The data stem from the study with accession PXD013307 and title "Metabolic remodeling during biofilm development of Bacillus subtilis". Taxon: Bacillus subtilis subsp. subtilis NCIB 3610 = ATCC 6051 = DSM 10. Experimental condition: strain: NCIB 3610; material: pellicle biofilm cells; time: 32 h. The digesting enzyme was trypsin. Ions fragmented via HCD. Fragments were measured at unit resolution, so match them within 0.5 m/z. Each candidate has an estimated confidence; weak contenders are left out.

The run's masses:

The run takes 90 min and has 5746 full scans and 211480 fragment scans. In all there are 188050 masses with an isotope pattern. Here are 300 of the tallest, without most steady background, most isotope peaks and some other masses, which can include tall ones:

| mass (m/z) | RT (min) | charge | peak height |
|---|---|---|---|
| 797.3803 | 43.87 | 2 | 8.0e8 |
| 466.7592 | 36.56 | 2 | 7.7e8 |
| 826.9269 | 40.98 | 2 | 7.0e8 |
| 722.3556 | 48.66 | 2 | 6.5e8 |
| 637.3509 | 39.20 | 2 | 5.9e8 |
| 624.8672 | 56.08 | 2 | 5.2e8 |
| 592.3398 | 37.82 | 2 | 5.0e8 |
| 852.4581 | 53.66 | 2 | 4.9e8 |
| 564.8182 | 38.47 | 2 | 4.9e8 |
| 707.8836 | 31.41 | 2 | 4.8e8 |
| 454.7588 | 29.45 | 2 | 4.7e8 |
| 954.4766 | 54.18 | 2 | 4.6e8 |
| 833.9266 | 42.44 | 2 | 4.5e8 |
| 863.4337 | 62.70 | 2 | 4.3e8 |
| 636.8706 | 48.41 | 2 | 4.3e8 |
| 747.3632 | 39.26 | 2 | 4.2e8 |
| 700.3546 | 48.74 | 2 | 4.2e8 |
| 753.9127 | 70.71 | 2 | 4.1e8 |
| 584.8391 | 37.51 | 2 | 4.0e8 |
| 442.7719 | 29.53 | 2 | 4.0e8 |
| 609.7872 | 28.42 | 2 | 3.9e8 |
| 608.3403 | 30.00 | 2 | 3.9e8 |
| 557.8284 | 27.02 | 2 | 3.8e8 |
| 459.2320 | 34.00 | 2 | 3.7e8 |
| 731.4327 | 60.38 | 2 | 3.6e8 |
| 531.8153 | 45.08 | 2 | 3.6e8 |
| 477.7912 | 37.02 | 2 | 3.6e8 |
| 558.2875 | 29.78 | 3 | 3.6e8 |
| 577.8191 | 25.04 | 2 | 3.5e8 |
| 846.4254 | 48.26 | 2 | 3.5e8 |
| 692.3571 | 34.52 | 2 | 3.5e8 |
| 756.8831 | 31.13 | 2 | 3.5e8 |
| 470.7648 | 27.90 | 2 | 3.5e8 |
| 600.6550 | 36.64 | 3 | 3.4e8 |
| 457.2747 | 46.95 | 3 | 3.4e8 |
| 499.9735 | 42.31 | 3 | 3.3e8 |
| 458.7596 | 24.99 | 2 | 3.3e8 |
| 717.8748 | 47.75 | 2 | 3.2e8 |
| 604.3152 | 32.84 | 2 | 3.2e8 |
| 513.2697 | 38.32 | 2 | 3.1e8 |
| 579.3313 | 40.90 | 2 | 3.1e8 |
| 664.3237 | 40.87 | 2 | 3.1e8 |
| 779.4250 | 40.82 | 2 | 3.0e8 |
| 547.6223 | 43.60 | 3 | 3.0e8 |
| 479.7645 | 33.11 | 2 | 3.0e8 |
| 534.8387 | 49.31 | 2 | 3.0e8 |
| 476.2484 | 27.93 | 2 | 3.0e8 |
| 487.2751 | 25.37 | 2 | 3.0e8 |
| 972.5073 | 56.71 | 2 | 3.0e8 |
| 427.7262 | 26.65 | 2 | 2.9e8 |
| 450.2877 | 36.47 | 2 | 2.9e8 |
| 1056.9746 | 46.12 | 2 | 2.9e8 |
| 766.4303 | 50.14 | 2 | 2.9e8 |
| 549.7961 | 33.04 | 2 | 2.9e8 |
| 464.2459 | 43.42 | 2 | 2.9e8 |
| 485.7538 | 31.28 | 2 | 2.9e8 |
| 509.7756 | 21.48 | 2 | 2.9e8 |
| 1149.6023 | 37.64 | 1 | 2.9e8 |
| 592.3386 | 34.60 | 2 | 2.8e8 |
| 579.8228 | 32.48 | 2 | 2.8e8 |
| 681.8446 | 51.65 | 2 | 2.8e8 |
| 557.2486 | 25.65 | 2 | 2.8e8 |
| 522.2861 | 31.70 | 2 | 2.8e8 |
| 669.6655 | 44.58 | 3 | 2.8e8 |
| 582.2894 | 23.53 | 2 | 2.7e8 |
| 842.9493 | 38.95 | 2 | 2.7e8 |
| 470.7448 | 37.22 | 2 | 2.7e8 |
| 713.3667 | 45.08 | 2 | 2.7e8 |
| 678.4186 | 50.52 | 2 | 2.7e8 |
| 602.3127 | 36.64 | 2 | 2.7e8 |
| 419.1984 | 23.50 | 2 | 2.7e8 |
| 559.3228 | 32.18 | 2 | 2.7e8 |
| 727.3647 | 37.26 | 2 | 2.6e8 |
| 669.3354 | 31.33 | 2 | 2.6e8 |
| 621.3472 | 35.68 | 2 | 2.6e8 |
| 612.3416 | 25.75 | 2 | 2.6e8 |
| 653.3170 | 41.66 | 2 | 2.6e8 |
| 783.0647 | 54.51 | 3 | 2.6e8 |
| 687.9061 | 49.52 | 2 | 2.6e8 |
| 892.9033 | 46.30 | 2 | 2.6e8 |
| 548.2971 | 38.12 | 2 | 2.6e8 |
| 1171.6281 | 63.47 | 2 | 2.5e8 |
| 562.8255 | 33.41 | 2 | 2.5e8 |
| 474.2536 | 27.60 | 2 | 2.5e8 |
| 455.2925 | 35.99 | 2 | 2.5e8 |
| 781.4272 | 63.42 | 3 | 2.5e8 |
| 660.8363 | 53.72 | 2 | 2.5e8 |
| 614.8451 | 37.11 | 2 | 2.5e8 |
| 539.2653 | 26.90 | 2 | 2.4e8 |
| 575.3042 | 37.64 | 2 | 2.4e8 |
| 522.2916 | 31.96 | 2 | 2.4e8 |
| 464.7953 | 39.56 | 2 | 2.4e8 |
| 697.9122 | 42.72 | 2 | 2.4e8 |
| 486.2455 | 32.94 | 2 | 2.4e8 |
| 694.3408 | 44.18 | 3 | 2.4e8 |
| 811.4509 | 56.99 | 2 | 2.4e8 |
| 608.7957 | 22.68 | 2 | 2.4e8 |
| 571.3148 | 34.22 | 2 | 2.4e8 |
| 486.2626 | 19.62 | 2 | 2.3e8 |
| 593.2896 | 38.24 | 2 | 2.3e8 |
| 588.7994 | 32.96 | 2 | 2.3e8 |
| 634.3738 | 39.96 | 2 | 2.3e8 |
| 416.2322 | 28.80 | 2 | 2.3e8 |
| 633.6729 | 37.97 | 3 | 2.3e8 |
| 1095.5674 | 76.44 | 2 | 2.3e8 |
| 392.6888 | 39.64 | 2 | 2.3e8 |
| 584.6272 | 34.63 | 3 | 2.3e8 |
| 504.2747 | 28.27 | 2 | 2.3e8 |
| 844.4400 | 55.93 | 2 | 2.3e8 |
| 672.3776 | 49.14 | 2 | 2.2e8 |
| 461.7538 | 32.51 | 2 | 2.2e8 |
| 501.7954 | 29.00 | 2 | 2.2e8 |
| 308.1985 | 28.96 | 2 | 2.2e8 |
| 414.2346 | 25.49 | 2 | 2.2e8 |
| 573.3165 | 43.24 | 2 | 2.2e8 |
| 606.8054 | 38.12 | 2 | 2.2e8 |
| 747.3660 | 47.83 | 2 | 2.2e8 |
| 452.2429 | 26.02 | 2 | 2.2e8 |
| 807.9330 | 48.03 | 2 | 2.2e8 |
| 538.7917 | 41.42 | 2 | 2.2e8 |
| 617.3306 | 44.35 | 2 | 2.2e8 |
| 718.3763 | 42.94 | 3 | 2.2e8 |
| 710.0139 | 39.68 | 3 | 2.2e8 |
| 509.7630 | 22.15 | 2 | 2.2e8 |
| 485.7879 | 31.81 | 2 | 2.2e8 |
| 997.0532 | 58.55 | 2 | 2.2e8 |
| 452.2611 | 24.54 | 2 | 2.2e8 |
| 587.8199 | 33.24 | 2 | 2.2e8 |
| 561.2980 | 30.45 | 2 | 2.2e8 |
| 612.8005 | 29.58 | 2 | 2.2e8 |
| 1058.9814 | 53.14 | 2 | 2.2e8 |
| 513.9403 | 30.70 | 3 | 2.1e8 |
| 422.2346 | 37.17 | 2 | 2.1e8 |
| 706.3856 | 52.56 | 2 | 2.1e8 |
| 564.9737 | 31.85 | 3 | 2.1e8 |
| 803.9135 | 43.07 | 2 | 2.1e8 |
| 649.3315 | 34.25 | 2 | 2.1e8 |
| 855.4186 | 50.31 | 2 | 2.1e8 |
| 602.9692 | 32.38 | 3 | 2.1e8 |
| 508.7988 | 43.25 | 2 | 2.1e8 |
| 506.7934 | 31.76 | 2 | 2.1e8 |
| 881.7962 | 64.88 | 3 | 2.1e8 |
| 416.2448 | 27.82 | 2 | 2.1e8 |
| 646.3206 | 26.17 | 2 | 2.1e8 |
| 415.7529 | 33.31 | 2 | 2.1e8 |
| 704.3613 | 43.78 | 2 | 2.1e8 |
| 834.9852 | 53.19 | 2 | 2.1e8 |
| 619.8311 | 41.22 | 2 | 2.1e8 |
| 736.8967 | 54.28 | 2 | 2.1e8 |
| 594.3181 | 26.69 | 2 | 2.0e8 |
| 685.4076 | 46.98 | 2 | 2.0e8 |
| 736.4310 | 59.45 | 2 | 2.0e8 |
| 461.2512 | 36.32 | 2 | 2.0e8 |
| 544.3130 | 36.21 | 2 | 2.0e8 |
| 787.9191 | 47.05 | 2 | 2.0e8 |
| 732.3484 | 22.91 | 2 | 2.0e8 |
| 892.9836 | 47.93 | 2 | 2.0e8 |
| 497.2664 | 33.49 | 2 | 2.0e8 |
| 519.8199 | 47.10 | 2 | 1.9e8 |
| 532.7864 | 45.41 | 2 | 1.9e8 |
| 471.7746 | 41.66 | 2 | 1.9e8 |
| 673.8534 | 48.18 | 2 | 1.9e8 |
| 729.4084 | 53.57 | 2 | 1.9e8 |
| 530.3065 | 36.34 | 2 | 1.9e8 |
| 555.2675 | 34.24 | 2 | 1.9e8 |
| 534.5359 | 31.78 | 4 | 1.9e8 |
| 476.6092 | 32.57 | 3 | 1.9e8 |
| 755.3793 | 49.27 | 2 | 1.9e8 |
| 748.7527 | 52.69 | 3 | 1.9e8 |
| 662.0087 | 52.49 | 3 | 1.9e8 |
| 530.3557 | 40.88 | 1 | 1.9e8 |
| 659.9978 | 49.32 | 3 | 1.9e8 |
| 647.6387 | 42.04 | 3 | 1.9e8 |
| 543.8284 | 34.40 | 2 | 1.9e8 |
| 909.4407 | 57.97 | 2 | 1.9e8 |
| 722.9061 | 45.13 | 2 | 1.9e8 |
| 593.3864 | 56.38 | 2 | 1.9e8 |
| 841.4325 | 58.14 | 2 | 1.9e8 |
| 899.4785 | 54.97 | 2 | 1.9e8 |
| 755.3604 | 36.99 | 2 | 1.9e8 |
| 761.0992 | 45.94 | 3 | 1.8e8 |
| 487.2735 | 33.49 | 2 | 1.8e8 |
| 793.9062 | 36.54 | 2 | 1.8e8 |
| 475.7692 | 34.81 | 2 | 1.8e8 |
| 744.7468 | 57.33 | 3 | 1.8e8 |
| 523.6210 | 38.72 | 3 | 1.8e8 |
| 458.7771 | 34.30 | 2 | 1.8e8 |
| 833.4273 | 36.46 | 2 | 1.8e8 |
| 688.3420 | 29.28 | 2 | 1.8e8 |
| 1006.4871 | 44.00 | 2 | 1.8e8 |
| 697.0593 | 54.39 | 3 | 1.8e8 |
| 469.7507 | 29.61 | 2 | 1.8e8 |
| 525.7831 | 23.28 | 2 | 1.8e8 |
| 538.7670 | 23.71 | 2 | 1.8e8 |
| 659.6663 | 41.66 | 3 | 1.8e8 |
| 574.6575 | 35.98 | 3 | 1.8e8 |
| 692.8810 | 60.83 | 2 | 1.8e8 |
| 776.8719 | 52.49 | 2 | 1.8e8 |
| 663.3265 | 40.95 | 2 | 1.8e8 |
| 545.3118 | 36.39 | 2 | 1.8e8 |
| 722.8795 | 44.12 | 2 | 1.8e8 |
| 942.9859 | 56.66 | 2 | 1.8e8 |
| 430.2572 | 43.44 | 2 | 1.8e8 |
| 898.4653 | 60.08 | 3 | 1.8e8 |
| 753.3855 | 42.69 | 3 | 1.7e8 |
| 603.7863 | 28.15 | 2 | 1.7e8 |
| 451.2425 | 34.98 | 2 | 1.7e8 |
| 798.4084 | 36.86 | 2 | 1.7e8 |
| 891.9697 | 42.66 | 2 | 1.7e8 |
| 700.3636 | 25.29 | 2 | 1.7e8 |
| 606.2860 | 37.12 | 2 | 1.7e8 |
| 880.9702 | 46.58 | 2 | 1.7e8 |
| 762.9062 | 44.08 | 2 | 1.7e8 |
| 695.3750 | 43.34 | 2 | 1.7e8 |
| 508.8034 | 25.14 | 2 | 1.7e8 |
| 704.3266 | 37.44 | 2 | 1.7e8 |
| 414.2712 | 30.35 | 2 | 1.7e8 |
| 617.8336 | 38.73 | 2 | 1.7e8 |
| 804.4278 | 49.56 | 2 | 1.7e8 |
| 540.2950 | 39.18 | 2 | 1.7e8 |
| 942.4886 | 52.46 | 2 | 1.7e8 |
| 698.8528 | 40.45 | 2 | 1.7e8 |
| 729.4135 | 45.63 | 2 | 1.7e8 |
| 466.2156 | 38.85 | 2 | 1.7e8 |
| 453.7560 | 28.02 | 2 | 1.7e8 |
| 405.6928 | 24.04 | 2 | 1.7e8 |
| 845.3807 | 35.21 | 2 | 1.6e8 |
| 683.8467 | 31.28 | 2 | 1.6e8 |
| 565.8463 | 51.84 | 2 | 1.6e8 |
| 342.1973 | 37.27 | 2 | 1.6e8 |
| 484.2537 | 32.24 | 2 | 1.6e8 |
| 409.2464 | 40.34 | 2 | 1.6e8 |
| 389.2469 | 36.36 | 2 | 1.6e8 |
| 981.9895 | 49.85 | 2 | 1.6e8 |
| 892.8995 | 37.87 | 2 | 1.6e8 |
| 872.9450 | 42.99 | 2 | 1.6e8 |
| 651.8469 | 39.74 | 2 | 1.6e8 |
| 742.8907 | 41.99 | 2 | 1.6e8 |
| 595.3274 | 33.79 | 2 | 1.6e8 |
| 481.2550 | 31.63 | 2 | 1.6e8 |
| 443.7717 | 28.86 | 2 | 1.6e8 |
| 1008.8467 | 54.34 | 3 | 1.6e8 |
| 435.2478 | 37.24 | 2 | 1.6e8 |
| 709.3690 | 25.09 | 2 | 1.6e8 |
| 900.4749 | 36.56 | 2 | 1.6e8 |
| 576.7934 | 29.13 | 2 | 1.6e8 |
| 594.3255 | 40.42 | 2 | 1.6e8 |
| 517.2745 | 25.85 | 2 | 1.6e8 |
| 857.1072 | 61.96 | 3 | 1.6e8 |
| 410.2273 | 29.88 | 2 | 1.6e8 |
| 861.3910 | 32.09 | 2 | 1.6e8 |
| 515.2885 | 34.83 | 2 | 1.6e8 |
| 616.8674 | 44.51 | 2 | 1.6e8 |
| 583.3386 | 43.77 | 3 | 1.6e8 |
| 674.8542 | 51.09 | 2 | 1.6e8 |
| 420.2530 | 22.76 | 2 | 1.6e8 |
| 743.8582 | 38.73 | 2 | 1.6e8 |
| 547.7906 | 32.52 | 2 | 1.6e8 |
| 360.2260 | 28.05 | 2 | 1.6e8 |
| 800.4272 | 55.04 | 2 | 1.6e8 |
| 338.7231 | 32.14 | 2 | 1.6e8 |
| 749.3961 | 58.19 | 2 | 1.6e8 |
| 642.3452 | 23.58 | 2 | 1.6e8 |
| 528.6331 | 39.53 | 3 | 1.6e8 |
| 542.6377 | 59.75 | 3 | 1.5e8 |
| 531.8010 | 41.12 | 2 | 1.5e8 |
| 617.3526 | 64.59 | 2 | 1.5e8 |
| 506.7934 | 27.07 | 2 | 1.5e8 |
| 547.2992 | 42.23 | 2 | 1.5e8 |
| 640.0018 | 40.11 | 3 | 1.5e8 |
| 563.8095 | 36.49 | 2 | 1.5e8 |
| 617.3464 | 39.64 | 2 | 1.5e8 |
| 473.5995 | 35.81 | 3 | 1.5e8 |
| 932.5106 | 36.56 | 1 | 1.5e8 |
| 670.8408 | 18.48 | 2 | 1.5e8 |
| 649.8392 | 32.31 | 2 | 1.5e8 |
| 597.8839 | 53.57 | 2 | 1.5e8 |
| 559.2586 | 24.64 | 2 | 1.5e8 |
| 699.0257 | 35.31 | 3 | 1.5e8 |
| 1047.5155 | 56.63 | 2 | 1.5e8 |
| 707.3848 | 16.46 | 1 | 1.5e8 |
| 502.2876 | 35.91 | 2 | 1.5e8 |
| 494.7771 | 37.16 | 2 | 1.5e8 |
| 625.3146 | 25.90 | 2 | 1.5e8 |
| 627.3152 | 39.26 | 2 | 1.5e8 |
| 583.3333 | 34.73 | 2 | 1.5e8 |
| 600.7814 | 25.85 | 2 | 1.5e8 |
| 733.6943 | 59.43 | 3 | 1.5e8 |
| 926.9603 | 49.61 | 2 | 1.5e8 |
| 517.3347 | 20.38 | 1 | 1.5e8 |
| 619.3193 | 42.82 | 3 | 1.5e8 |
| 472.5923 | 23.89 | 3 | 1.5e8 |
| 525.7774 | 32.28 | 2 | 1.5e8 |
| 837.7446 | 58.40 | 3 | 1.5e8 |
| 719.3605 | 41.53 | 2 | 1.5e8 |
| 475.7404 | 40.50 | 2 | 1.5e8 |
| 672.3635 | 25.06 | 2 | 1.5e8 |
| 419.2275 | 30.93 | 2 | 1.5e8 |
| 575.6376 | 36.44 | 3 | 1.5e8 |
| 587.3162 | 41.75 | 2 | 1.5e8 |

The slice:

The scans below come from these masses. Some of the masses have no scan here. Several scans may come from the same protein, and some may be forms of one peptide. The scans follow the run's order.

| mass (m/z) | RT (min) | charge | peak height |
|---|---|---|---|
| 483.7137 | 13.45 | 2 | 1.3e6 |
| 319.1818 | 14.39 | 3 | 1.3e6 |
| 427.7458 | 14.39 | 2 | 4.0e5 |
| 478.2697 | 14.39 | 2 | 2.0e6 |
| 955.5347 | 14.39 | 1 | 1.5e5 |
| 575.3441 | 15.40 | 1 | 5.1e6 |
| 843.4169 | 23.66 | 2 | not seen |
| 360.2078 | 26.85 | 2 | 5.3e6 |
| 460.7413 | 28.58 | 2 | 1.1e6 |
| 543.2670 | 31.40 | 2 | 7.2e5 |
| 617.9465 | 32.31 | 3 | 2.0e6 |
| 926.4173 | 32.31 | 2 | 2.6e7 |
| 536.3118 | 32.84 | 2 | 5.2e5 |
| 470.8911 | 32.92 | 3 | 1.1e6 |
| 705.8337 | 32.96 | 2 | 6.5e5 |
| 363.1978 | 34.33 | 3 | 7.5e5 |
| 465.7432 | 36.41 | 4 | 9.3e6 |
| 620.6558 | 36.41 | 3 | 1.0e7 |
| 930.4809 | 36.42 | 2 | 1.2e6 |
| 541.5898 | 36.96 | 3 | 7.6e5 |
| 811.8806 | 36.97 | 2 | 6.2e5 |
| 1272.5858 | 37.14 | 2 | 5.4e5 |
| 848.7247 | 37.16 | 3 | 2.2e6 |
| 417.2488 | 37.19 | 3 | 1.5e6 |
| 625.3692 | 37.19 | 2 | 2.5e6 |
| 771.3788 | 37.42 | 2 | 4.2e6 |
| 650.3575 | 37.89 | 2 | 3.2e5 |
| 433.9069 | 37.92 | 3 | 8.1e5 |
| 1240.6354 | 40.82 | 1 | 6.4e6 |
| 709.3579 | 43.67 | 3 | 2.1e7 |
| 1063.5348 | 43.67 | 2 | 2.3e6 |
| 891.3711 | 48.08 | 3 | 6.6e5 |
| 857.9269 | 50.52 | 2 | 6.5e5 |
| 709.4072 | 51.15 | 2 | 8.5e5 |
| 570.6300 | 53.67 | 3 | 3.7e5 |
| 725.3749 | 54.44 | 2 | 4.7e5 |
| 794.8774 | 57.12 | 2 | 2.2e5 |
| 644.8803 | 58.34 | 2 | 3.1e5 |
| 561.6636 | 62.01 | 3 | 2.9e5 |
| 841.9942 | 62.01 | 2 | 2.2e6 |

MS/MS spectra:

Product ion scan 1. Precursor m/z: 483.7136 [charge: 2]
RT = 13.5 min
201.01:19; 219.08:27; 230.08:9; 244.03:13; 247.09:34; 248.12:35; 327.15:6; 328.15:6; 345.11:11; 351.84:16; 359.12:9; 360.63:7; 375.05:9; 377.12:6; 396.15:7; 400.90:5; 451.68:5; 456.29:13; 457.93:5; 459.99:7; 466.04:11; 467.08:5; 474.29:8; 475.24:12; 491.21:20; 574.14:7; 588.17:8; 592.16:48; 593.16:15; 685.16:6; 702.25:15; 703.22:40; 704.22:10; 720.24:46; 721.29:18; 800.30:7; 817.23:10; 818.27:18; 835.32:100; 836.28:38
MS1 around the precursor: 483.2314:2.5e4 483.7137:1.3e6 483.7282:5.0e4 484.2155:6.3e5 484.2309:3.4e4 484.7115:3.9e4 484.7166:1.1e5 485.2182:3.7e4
Proposed peptide: MDQTNETK (very strong)
Fragment annotation: a2 (219.08), y2-H2O (230.08), b2 (247.09), y2 (248.12), y3-H2O (359.12), y6(2+) (360.63), b3 (375.05), y3 (377.12), y4 (491.21), y5-H2O (574.14), y5 (592.16), y5 13C (593.16), y6-H2O or b6-NH3 (702.25), y6 (720.24), y6 13C (721.29), y7-H2O (817.23), y7-NH3 (818.27), y7 (835.32), y7 13C (836.28)

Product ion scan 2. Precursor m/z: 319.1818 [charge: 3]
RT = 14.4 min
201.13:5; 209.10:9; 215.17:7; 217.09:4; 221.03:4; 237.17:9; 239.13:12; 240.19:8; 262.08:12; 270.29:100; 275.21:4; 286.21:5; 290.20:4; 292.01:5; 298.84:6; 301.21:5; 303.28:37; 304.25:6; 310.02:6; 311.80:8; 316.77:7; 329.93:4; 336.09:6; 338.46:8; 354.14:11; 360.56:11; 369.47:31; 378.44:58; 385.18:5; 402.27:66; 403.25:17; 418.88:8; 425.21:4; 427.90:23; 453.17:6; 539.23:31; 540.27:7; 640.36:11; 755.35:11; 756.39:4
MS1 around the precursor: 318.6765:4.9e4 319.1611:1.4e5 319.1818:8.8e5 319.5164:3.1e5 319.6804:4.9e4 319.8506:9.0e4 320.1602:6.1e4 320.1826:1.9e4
Proposed peptide: TVDTHVKR (very strong)
Fragment annotation: b2 (201.13), b4(2+) (209.10), y4(2+) (270.29), y2-NH3 (286.21), y2 (303.28), y5-H2O(2+) (311.80), y6(2+) (378.44), y3 (402.27), y3 13C (403.25), y7(2+) (427.90), y4 (539.23), y4 13C (540.27), y5 (640.36), y6 (755.35), y6 13C (756.39)

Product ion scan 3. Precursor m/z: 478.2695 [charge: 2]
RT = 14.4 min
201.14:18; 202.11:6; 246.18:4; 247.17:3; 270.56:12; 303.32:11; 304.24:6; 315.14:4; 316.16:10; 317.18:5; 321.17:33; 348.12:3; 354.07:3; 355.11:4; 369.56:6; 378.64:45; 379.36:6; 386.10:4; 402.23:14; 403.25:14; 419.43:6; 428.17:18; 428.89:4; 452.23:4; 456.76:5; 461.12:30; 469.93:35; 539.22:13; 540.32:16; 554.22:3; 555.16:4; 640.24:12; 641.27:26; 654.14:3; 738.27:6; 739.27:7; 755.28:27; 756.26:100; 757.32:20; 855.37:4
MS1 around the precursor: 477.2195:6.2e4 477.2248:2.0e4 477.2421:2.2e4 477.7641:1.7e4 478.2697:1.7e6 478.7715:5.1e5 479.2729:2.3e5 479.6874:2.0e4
Same neutral mass as scan 2, in a different charge state and at about the same time. The peaks in common include scan 2's y2, y3, y4, y4(2+), y5, y6, y6(2+) and y7(2+).
Proposed peptide: TVDTHVKR (very strong)
Fragment annotation: b2 (201.14), y4(2+) (270.56), y2 (303.32), b3 (316.16), y5(2+) (321.17), y6(2+) (378.64), y3 (402.23), y7(2+) (428.17), y4 (539.22), b5 (554.22), y5 (640.24), y6-NH3 (738.27), y6 (755.28)

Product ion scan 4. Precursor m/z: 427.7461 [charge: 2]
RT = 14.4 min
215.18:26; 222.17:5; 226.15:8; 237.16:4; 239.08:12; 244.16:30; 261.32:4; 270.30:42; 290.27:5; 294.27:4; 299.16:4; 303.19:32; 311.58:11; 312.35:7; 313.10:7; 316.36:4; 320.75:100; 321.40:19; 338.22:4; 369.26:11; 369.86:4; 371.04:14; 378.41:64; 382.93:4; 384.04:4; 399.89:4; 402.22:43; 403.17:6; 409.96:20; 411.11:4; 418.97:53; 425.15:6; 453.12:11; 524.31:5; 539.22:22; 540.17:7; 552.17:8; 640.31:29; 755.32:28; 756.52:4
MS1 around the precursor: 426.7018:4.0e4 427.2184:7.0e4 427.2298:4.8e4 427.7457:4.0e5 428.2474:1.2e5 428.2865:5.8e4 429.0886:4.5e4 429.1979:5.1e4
Compared with scan 2, this peptide measures about 101.05 Da lighter. The two peak together, so the shorter may have broken off the longer in the ion source. Shared peaks include scan 2's y2, y3, y4, y4(2+), y5, y6 and y6(2+).
Proposed peptide: VDTHVKR (very strong)
Fragment annotation: b2 (215.18), y4(2+) (270.30), y2 (303.19), y5-H2O(2+) (311.58), y5(2+) (320.75), y6-H2O(2+) (369.26), y6(2+) (378.41), y3 (402.22), y3 13C (403.17), precursor-H2O(2+) (418.97), a4 (425.15), b4 (453.12), y4 (539.22), y4 13C (540.17), b5 (552.17), y5 (640.31), y6 (755.32), y6 13C (756.52)

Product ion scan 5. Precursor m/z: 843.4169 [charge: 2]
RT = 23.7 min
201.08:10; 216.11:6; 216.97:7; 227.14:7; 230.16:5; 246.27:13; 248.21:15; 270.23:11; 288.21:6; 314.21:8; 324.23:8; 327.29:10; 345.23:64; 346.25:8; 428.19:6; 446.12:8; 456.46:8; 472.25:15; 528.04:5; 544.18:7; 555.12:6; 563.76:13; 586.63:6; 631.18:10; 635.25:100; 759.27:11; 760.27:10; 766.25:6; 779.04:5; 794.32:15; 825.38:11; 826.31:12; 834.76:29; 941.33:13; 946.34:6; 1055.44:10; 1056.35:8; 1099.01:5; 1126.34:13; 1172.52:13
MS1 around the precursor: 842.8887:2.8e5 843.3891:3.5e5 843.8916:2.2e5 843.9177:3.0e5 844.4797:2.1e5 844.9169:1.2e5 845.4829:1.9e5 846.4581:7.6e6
Proposed peptide: RASQTSYFNANTPTK (very strong)
Fragment annotation: y2-H2O (230.16), y2 (248.21), y3 (345.23), y4-H2O (428.19), y4 (446.12), b5 (544.18), b10(2+) (563.76), y6 or b6 (631.18), a7 (766.25), b7 (794.32), b8 (941.33), y9 or b9 (1055.44), b10 (1126.34)

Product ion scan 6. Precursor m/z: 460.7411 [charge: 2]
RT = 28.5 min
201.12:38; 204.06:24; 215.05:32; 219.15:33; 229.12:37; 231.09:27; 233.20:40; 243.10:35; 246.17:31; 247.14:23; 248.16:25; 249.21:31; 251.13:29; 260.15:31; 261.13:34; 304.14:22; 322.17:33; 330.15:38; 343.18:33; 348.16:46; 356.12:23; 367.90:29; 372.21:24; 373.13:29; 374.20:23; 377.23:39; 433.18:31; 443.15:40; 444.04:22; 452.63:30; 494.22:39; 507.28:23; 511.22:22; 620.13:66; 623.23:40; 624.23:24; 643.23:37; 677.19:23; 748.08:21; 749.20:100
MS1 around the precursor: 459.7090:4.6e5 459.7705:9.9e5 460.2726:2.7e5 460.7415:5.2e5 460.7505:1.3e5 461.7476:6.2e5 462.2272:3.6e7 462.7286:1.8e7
Proposed peptide: no peptide assigned

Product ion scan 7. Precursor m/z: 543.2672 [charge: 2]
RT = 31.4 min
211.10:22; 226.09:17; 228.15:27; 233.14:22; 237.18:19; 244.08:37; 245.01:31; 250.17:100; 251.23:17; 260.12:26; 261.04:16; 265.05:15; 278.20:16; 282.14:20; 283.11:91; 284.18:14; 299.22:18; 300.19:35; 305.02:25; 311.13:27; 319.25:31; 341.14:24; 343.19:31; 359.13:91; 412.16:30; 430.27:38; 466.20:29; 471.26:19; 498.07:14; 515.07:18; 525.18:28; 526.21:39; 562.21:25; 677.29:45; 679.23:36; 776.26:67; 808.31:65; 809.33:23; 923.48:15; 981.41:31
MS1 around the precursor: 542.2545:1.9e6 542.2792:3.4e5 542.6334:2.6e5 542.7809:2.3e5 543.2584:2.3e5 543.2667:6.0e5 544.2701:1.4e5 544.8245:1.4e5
Proposed peptide: NYENVFTAK (very strong)
Fragment annotation: a2 (250.17), b2-H2O (260.12), b2 (278.20), y5(2+) (283.11), y3 (319.25), y4 (466.20), y6 (679.23), y7 (808.31), y7 13C (809.33)

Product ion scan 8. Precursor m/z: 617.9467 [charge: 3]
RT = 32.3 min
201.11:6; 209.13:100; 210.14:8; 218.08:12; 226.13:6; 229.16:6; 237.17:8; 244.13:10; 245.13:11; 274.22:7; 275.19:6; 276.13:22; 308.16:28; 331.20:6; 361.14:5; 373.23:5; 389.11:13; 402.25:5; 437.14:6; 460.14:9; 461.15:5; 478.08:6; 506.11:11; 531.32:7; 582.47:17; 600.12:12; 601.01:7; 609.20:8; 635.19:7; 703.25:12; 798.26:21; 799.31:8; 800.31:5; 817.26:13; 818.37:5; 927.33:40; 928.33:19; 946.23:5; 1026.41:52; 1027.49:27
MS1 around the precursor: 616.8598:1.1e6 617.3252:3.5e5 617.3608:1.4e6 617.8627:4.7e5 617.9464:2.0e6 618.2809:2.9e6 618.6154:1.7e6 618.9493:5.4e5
Proposed peptide: ENYAIDEAENGDEAIAK (very strong)
Fragment annotation: y2-NH3 (201.11), y2 (218.08), b2-H2O (226.13), b2 (244.13), y3 (331.20), b3-H2O (389.11), y4 (402.25), b4-H2O (460.14), b4 (478.08), y5 (531.32), y7 (703.25), y8 or b7-H2O (817.26), y9 (946.23)

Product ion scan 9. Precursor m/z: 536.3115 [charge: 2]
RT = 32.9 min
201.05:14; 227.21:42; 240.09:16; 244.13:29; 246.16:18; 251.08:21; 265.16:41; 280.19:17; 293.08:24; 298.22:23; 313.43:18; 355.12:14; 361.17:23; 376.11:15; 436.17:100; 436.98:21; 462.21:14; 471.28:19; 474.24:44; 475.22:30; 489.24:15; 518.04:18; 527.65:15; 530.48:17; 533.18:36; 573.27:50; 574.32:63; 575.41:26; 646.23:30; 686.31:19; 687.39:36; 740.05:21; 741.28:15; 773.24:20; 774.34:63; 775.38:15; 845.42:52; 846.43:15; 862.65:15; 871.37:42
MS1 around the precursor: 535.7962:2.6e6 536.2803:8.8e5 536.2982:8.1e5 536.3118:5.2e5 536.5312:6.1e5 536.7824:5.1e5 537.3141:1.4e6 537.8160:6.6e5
Proposed peptide: LLAQLGETAR (very strong)
Fragment annotation: b2 (227.21), y2 (246.16), b3-H2O (280.19), b3 (298.22), y5 (533.18), y6 (646.23), y7 (774.34), y7 13C (775.38), y8 (845.42), y8 13C (846.43)

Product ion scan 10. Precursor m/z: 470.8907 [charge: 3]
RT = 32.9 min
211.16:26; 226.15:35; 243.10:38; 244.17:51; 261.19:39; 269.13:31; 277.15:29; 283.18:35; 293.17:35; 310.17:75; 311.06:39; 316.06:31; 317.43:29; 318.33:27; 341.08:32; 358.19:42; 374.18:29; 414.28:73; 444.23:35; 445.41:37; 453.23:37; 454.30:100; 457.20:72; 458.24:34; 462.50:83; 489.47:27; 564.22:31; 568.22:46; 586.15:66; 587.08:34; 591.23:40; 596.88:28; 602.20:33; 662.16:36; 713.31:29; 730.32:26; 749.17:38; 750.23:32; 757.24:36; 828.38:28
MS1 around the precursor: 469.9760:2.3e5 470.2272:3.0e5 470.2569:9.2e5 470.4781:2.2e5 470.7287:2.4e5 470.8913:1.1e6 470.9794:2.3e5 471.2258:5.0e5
Proposed peptide: AFKDEAYEFYK (very strong)
Fragment annotation: y2 (310.17), y3 (457.20), y4 (586.15), b5 (591.23), y9(2+) (596.88), b6 (662.16), y5 (749.17)

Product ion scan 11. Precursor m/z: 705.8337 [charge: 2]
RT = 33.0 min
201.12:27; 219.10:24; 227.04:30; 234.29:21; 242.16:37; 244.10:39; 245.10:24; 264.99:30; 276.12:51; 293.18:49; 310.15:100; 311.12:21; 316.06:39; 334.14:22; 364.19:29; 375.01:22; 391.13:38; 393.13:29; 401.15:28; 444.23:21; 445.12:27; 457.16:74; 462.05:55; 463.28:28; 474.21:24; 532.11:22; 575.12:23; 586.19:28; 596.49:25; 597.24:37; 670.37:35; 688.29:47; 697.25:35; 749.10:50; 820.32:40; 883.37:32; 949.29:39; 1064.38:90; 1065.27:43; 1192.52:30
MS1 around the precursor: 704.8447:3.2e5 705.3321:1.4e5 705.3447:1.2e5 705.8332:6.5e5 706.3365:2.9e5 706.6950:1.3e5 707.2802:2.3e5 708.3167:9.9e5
The same neutral mass as scan 10, in a different charge state and at about the same time. Shared peaks include that scan's y2, y3, y4, y5 and y9(2+).
Proposed peptide: AFKDEAYEFYK (very strong)
Fragment annotation: b2-H2O (201.12), b2 (219.10), y2 (310.15), y5(2+) (375.01), b4-H2O (444.23), b4-NH3 (445.12), y3 (457.16), b4 (462.05), y4 (586.19), y9(2+) (597.24), y10(2+) (670.37), y5 (749.10), y6 (820.32), y7 (949.29), y8 (1064.38), y8 13C (1065.27), y9 (1192.52)

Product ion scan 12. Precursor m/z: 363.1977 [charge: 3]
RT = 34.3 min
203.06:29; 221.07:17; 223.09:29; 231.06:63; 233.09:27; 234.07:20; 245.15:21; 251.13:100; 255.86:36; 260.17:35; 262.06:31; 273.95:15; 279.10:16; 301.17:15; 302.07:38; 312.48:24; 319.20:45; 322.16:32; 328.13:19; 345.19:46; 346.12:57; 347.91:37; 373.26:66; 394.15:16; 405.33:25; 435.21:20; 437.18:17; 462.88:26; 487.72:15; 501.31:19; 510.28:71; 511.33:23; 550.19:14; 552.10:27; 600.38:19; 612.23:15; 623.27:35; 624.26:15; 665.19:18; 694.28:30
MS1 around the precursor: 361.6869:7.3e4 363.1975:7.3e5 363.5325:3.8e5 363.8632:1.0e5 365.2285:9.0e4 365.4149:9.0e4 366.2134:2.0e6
Proposed peptide: YDDAIHLLK (very strong)
Fragment annotation: b4(2+) (233.09), a2 (251.13), y4(2+) (255.86), y2 (260.17), b2 (279.10), y5(2+) (312.48), y6(2+) (347.91), y3 (373.26), b3 (394.15), y7(2+) (405.33), y8(2+) (462.88), y4 (510.28), y4 13C (511.33), y5 (623.27), y5 13C (624.26), y6 (694.28)

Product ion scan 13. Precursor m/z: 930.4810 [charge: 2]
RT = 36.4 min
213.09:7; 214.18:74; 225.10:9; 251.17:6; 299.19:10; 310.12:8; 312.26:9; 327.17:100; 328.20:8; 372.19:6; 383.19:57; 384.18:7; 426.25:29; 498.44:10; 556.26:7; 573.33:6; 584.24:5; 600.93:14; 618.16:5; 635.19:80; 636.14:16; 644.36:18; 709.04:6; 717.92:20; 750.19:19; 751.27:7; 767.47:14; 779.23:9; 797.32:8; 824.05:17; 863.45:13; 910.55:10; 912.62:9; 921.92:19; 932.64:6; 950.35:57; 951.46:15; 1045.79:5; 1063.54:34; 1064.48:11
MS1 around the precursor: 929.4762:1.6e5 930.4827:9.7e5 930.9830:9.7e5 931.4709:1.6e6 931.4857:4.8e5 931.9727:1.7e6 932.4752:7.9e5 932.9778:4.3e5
Proposed peptide: NVLVFSHLSIDHDAHR (very strong)
Fragment annotation: b2 (214.18), a3 (299.19), b3-NH3 (310.12), y2 (312.26), b3 (327.17), y3 (383.19), y3 13C (384.18), b4 (426.25), b5-NH3 (556.26), b5 (573.33), y10(2+) (600.93), y5-NH3 (618.16), y5 (635.19), y5 13C (636.14), y11(2+) (644.36), y12-H2O(2+) (709.04), y12(2+) (717.92), y6 (750.19), y6 13C (751.27), y13(2+) (767.47), b7 (797.32), y14(2+) (824.05), y7 (863.45), b8 (910.55), y8 (950.35), y8 13C (951.46), y9 (1063.54), y9 13C (1064.48)

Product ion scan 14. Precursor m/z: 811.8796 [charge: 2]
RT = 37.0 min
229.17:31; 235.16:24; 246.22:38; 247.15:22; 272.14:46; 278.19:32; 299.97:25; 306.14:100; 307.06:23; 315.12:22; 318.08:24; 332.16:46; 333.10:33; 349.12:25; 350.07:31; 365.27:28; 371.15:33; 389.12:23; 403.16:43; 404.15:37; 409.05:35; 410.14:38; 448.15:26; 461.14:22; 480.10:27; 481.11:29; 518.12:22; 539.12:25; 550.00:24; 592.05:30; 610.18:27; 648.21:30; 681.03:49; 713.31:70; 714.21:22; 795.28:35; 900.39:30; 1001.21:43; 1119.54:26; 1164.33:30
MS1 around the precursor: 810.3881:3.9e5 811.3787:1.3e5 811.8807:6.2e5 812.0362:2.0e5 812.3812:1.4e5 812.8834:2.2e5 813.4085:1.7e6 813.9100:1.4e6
Proposed peptide: KLFAYTADYEDMR (strong)
Fragment annotation: y2 (306.14), b3-H2O (371.15), b3 (389.12), y4 (550.00), y5 (713.31), y5 13C (714.21), b7 (795.28)

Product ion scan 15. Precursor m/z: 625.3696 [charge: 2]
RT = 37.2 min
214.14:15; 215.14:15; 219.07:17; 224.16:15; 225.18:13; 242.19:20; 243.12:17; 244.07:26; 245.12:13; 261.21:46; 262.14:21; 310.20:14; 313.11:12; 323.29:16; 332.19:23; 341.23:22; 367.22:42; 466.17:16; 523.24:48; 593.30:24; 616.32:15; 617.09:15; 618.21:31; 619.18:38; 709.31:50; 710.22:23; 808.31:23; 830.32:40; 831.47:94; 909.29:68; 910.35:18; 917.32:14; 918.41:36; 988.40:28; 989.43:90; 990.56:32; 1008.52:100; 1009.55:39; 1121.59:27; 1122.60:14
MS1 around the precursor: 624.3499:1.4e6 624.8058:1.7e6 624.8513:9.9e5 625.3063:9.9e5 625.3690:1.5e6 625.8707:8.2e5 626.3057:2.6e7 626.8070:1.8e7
Proposed peptide: KIVTVWGVGYK (very strong)
Fragment annotation: a2 (214.14), b2-H2O (224.16), b2 (242.19), y2 (310.20), a3 (313.11), b3-H2O (323.29), b3 (341.23), y3 (367.22), y4 (466.17), y5 (523.24), precursor-H2O(2+) (616.32), y6 (709.31), y6 13C (710.22), y7 (808.31), y8 (909.29), y8 13C (910.35), y9 (1008.52), y9 13C (1009.55), y10 (1121.59), y10 13C (1122.60)

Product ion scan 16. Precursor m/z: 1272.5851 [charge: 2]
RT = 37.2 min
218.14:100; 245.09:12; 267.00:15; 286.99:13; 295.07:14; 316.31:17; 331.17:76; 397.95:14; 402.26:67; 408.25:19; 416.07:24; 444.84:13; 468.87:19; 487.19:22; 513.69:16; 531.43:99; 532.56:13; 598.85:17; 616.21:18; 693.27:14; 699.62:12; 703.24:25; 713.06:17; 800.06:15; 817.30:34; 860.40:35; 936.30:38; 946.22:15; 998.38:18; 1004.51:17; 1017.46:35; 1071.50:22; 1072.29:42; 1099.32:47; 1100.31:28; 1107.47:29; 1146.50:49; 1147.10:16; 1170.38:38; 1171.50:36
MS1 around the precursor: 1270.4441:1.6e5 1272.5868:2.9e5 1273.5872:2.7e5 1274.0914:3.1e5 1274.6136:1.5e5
Compared with scan 8, the neutral mass is about 692.34 Da heavier. Recurring here: that scan's y2, y3, y4, y5, y7 and y9. Shifted by that mass: scan 8's b2 to 936.30 (b7 here), b4 to 1170.38 (b9 here).
Proposed peptide: MYLERENYAIDEAENGDEAIAK (very strong)
Fragment annotation: y2 (218.14), a2 (267.00), b2 (295.07), y3 (331.17), y4 (402.26), b3 (408.25), y5 (531.43), y5 13C (532.56), b5 (693.27), y7 (703.24), b13(2+) (800.06), y8 (817.30), b7 (936.30), y9 (946.22), y18(2+) (1004.51), y10 (1017.46), a8 (1071.50), b8 (1099.32), b8 13C (1100.31), b19(2+) (1107.47), y11 (1146.50), b9 (1170.38)

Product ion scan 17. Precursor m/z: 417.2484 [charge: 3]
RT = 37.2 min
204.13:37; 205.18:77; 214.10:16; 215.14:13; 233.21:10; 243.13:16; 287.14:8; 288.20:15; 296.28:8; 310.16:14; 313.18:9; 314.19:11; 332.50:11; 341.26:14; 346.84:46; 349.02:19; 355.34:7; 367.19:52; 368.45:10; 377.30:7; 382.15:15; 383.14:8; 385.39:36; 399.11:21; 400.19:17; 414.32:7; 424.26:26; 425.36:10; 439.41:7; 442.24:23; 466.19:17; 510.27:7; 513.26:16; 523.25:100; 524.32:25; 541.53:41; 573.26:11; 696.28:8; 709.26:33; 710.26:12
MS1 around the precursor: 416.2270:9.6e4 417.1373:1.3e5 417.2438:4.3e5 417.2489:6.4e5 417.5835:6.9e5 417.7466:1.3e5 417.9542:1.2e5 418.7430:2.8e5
The same neutral mass as scan 15, in a different charge state and at about the same time. Recurring here: scan 15's b3, y2, y3, y4, y5 and y6.
Proposed peptide: KIVTVWGVGYK (very strong)
Fragment annotation: a2 (214.10), y2 (310.16), a3 (313.18), b3 (341.26), y3 (367.19), a4 (414.32), b4-H2O (424.26), b4-H2O 13C (425.36), b4 or b8(2+) (442.24), y4 (466.19), y5 (523.25), y5 13C (524.32), y6 (709.26), y6 13C (710.26)

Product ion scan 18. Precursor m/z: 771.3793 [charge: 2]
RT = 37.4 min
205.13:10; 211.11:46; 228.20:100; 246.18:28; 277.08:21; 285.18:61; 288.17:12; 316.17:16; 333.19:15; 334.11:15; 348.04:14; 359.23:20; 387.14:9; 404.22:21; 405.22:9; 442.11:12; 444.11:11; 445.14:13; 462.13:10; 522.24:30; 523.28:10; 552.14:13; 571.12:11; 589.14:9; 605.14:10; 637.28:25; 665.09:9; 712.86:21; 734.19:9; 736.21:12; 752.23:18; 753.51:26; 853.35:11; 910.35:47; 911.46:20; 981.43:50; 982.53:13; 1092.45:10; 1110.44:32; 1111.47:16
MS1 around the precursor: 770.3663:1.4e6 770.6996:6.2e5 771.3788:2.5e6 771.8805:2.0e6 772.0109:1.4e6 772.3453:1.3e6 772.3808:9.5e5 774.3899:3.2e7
Proposed peptide: VQGFEAGTDDYIVK (very strong)
Fragment annotation: b2-NH3 (211.11), b2 or y2-H2O (228.20), y2 (246.18), b3 (285.18), y3 (359.23), a4 (404.22), y4 (522.24), y4 13C (523.28), y5 (637.28), y6 (752.23), y7 (853.35), y8 (910.35), y8 13C (911.46), y9 (981.43), y9 13C (982.53), y10-H2O (1092.45), y10 (1110.44), y10 13C (1111.47)

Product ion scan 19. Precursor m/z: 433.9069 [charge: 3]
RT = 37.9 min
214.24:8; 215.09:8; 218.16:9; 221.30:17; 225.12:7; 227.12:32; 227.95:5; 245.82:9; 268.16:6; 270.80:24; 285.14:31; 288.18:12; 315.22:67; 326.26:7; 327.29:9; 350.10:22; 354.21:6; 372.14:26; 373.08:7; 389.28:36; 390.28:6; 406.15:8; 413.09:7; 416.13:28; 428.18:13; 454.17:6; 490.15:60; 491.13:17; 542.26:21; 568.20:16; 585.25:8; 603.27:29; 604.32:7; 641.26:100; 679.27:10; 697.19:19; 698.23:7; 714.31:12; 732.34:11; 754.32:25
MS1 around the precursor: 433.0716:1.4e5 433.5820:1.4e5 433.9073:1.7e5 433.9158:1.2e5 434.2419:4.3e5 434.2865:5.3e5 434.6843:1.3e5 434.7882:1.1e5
Proposed peptide: FHSPVELTTIR (very strong)
Fragment annotation: y4(2+) (245.82), b2 (285.14), y2 (288.18), b3-H2O (354.21), b3 or y3-NH3 (372.14), y3 (389.28), y3 13C (390.28), y7(2+) (416.13), precursor-H2O(3+) (428.18), y4 (490.15), y4 13C (491.13), b5 (568.20), y5-H2O (585.25), y5 (603.27), y5 13C (604.32), b6-H2O (679.27), b6 (697.19), b6 13C (698.23), y6 (732.34)

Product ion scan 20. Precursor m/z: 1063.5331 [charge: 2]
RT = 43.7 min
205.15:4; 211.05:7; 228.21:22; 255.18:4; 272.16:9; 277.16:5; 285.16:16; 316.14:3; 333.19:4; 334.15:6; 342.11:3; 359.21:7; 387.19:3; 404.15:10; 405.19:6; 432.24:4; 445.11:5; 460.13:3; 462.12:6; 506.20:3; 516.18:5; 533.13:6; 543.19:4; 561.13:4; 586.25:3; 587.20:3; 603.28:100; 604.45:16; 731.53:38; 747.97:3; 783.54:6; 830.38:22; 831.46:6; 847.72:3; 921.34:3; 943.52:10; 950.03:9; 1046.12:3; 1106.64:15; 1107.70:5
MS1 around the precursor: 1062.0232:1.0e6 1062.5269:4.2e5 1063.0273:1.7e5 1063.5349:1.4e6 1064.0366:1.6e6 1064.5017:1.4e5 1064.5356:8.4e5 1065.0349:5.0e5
Relative to scan 18, this peptide measures about 584.31 Da heavier. Recurring here: scan 18's b3. Shifted by that mass: that scan's y2 to 830.38 (y7 here), y3 to 943.52 (y8 here), y4 to 1106.64 (y9 here).
Proposed peptide: VQGFEAGTDDYIVKPFSPR (very strong)
Fragment annotation: b2-NH3 (211.05), b2 (228.21), y2-NH3 (255.18), y2 (272.16), b3 (285.16), y3-NH3 (342.11), y3 (359.21), a4 (404.15), b4 (432.24), y4 (506.20), b5-H2O (543.19), b5 (561.13), y5-NH3 (586.25), y5 (603.28), y5 13C (604.45), y6 (731.53), y13(2+) (747.97), y14(2+) (783.54), y7 (830.38), y7 13C (831.46), y8 (943.52), y17(2+) (950.03), y9 (1106.64), y9 13C (1107.70)

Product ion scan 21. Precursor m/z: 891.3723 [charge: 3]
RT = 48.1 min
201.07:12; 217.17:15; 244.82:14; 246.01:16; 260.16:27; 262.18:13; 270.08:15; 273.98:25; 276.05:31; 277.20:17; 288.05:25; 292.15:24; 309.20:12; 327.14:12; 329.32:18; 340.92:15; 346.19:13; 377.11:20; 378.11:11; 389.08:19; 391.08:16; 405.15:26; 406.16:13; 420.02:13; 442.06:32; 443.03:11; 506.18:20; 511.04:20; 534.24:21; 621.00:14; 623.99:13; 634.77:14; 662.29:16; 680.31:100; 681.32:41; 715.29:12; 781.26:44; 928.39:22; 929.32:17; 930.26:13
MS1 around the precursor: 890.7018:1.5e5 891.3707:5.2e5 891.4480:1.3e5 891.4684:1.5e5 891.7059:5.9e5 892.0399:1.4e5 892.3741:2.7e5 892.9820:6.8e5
Proposed peptide: EASGDC(+57.02)IMLC(+57.02)DDDDFFTPGHIEK (strong)
Fragment annotation: b2 (201.07), b3-H2O (270.08), y2 (276.05), b3 (288.05), y5(2+) (292.15), b4-H2O (327.14), y3 (389.08), b5-H2O (442.06), b5-H2O 13C (443.03), y6-H2O (662.29), y6 (680.31), y6 13C (681.32), y7 (781.26), y8 (928.39), y8 13C (929.32)

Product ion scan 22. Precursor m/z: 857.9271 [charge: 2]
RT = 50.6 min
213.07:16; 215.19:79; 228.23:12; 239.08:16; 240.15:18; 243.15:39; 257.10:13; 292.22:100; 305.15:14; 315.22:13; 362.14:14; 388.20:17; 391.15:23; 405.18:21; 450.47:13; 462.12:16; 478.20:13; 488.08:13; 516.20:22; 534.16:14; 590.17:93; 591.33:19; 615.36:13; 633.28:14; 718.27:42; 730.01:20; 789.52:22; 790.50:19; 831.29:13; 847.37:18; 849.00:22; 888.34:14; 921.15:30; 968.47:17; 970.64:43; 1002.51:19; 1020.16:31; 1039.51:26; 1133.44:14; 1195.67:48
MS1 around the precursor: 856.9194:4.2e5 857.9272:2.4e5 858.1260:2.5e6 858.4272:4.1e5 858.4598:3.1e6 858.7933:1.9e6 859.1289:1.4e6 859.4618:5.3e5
Proposed peptide: QQPDLMNSAIEEALR (strong)
Fragment annotation: b2-H2O (239.08), b2-NH3 (240.15), b2 (257.10), y4 (488.08), y13(2+) (730.01), precursor-H2O(2+) (849.00), y8 (888.34), b9-NH3 (968.47), y9 (1002.51), y10 (1133.44)

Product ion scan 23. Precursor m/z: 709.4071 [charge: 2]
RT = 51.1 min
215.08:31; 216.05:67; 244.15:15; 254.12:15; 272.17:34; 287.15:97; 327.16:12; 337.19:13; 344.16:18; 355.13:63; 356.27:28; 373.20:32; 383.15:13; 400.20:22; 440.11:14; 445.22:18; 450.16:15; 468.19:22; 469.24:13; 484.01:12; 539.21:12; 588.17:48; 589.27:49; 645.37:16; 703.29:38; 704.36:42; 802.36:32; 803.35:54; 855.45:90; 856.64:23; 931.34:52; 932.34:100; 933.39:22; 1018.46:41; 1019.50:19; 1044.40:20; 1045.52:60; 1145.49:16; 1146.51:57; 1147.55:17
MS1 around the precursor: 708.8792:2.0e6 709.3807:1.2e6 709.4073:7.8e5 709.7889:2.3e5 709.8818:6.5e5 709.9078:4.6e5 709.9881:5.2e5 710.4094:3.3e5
Proposed peptide: SQALYPLSLGALGK (strong)
Fragment annotation: b2 (216.05), b3 (287.15), b4-NH3 (383.15), b4 (400.20), y5 (445.22), y7 (645.37), y9 (855.45), y9 13C (856.64), y10 (1018.46), y10 13C (1019.50)

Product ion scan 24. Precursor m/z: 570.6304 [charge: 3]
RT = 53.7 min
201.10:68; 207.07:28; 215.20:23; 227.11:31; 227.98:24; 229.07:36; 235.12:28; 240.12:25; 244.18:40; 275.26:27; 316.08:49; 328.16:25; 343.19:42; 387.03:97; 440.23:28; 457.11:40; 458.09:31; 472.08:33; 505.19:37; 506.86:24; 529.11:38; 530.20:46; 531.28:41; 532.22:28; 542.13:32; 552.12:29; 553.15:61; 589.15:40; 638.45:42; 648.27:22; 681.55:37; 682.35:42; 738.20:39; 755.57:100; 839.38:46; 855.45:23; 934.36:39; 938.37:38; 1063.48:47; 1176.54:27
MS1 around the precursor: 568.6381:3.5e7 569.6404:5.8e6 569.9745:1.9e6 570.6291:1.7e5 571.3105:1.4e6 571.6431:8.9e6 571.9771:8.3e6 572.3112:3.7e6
Proposed peptide: SLFSVIENWETEKK (very strong)
Fragment annotation: b2 (201.10), y2 (275.26), y4 (505.19), y9(2+) (589.15), y10(2+) (638.45), y11(2+) (681.55), y12(2+) (755.57), y7 (934.36), y8 (1063.48), y9 (1176.54)

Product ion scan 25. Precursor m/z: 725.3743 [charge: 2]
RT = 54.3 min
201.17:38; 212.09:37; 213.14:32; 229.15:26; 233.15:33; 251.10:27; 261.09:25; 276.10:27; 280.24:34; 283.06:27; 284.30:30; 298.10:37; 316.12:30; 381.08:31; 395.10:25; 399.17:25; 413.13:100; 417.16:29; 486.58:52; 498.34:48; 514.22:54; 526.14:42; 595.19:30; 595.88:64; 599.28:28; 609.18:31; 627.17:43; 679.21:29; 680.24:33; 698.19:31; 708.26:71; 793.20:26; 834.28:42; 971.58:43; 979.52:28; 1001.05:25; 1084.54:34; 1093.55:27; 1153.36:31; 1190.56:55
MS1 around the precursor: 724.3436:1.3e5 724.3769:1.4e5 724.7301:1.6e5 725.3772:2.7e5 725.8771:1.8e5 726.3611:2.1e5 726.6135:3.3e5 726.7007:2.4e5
Proposed peptide: IFPNADIFDIER (strong)
Fragment annotation: a2 (233.15), b2 (261.09), y3-H2O (399.17), y3 (417.16), y10(2+) (595.19), y5 (679.21)

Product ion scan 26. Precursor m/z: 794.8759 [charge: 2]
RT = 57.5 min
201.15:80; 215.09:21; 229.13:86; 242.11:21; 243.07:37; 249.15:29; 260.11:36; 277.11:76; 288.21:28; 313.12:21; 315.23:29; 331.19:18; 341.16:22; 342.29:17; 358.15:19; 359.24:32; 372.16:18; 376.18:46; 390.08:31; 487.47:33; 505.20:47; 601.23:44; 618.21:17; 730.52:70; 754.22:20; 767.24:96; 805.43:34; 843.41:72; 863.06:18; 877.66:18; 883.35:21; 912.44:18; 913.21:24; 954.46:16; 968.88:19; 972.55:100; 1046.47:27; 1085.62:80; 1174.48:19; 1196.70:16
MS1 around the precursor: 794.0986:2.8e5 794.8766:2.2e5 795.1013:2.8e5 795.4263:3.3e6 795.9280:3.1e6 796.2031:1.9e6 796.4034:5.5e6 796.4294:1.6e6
Proposed peptide: EVWQYEFFGDLR (very strong)
Fragment annotation: a2 (201.15), b2 (229.13), y2 (288.21), y11(2+) (730.52), y6 (754.22), y7 (883.35), a7 (954.46), y8 (1046.47), y9 (1174.48)

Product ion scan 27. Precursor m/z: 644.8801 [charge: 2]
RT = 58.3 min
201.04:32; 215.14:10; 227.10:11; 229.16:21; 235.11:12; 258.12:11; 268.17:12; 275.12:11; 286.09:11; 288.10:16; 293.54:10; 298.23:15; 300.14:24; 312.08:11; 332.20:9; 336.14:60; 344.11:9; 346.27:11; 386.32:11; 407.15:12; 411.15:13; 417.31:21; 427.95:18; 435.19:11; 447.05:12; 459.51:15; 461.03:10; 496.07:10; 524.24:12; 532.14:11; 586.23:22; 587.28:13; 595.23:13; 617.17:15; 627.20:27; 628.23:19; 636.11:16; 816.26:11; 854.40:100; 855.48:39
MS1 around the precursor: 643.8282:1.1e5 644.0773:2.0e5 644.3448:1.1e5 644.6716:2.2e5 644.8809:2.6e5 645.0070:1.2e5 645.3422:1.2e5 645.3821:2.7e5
Proposed peptide: GDYVPSLLLALK (strong)
Fragment annotation: b3 (336.14), a4 (407.15), b4-H2O (417.31), y8(2+) (427.95), b4 (435.19), b5 (532.14), precursor-H2O(2+) (636.11), y8 (854.40), y8 13C (855.48)

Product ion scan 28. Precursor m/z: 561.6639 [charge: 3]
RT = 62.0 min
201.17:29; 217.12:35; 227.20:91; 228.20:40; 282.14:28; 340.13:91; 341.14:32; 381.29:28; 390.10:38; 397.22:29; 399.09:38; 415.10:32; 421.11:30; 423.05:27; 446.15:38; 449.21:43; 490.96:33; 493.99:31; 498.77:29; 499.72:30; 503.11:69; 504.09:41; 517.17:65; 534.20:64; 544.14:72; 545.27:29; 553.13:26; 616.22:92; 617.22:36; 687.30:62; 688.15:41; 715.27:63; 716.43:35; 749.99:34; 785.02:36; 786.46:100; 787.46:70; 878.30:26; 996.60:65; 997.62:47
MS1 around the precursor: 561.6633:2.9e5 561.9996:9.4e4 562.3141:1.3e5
Proposed peptide: ALYPELPIAVINLEK (strong)
Fragment annotation: b8(2+) (449.21), y9(2+) (498.77), y4 (503.11), b10(2+) (534.20), y5 (616.22), y5 13C (617.22), b6 (687.30), y6 (715.27), y6 13C (716.43), y13(2+) (749.99), y7 (786.46), y9 (996.60), y9 13C (997.62)

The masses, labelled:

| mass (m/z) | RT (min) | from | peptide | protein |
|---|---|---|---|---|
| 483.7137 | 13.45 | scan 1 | MDQTNETK | resD |
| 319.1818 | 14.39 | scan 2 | TVDTHVKR | resD |
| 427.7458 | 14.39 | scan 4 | VDTHVKR | resD |
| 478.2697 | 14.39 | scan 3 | TVDTHVKR | resD |
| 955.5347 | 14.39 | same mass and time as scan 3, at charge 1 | TVDTHVKR | resD |
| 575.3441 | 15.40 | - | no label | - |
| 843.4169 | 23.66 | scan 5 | RASQTSYFNANTPTK | resD |
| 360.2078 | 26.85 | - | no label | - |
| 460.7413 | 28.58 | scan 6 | no label | - |
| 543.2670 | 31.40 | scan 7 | NYENVFTAK | cypA |
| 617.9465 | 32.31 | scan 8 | ENYAIDEAENGDEAIAK | resD |
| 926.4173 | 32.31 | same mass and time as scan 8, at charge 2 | ENYAIDEAENGDEAIAK | resD |
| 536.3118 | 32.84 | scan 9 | LLAQLGETAR | ecsC |
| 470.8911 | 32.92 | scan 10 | AFKDEAYEFYK | cypA |
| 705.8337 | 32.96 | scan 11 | AFKDEAYEFYK | cypA |
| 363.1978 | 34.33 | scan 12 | YDDAIHLLK | cypA |
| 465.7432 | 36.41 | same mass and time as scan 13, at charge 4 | NVLVFSHLSIDHDAHR | resD |
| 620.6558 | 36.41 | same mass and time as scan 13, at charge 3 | NVLVFSHLSIDHDAHR | resD |
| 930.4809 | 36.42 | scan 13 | NVLVFSHLSIDHDAHR | resD |
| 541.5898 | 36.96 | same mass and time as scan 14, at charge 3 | KLFAYTADYEDMR | ywdF |
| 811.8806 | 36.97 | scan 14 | KLFAYTADYEDMR | ywdF |
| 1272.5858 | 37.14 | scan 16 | MYLERENYAIDEAENGDEAIAK | resD |
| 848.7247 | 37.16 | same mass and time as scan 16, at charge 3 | MYLERENYAIDEAENGDEAIAK | resD |
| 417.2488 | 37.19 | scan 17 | KIVTVWGVGYK | resD |
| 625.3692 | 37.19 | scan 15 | KIVTVWGVGYK | resD |
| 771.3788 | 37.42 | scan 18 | VQGFEAGTDDYIVK | resD |
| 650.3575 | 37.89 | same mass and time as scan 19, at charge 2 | FHSPVELTTIR | cypA |
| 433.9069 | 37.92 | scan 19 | FHSPVELTTIR | cypA |
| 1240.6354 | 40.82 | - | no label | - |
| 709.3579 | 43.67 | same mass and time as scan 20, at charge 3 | VQGFEAGTDDYIVKPFSPR | resD |
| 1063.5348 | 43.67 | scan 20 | VQGFEAGTDDYIVKPFSPR | resD |
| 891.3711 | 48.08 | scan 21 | EASGDC(+57.02)IMLC(+57.02)DDDDFFTPGHIEK | ywdF |
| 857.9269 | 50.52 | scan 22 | QQPDLMNSAIEEALR | cypA |
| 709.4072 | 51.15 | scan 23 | SQALYPLSLGALGK | cypA |
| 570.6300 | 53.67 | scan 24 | SLFSVIENWETEKK | ecsC |
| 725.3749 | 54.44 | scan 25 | IFPNADIFDIER | cypA |
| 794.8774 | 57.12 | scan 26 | EVWQYEFFGDLR | resD |
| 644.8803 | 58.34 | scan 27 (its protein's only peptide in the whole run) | GDYVPSLLLALK | ygzD (rests on one peptide) |
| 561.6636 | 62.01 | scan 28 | ALYPELPIAVINLEK | ywdF |
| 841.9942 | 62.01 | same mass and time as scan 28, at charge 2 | ALYPELPIAVINLEK | ywdF |

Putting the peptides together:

- Scans 1, 2, 3, 4, 5, 8, 13, 15, 16, 17, 18, 20 and 26: 11 peptides of Transcriptional regulatory protein ResD (resD, P35163). These scans cover residues 1-8, 24-45, 93-111, 123-153, 190-209 and 224-234 of its 240 residues.
- Scans 7, 10, 11, 12, 19, 22, 23 and 25: 7 peptides of Cytochrome P450 (cypA, O08469). These scans cover residues 21-31, 36-49, 56-64, 71-79, 276-301 and 333-344 of its 410 residues.
- Scans 9 and 24: 2 peptides of Protein EcsC (ecsC, P55341). These scans cover residues 161-174 and 213-222 of its 236 residues.
- Scans 14, 21 and 28: 3 peptides of Uncharacterized glycosyltransferase YwdF (ywdF, P39614). These scans cover residues 48-62, 76-98 and 131-143 of its 268 residues.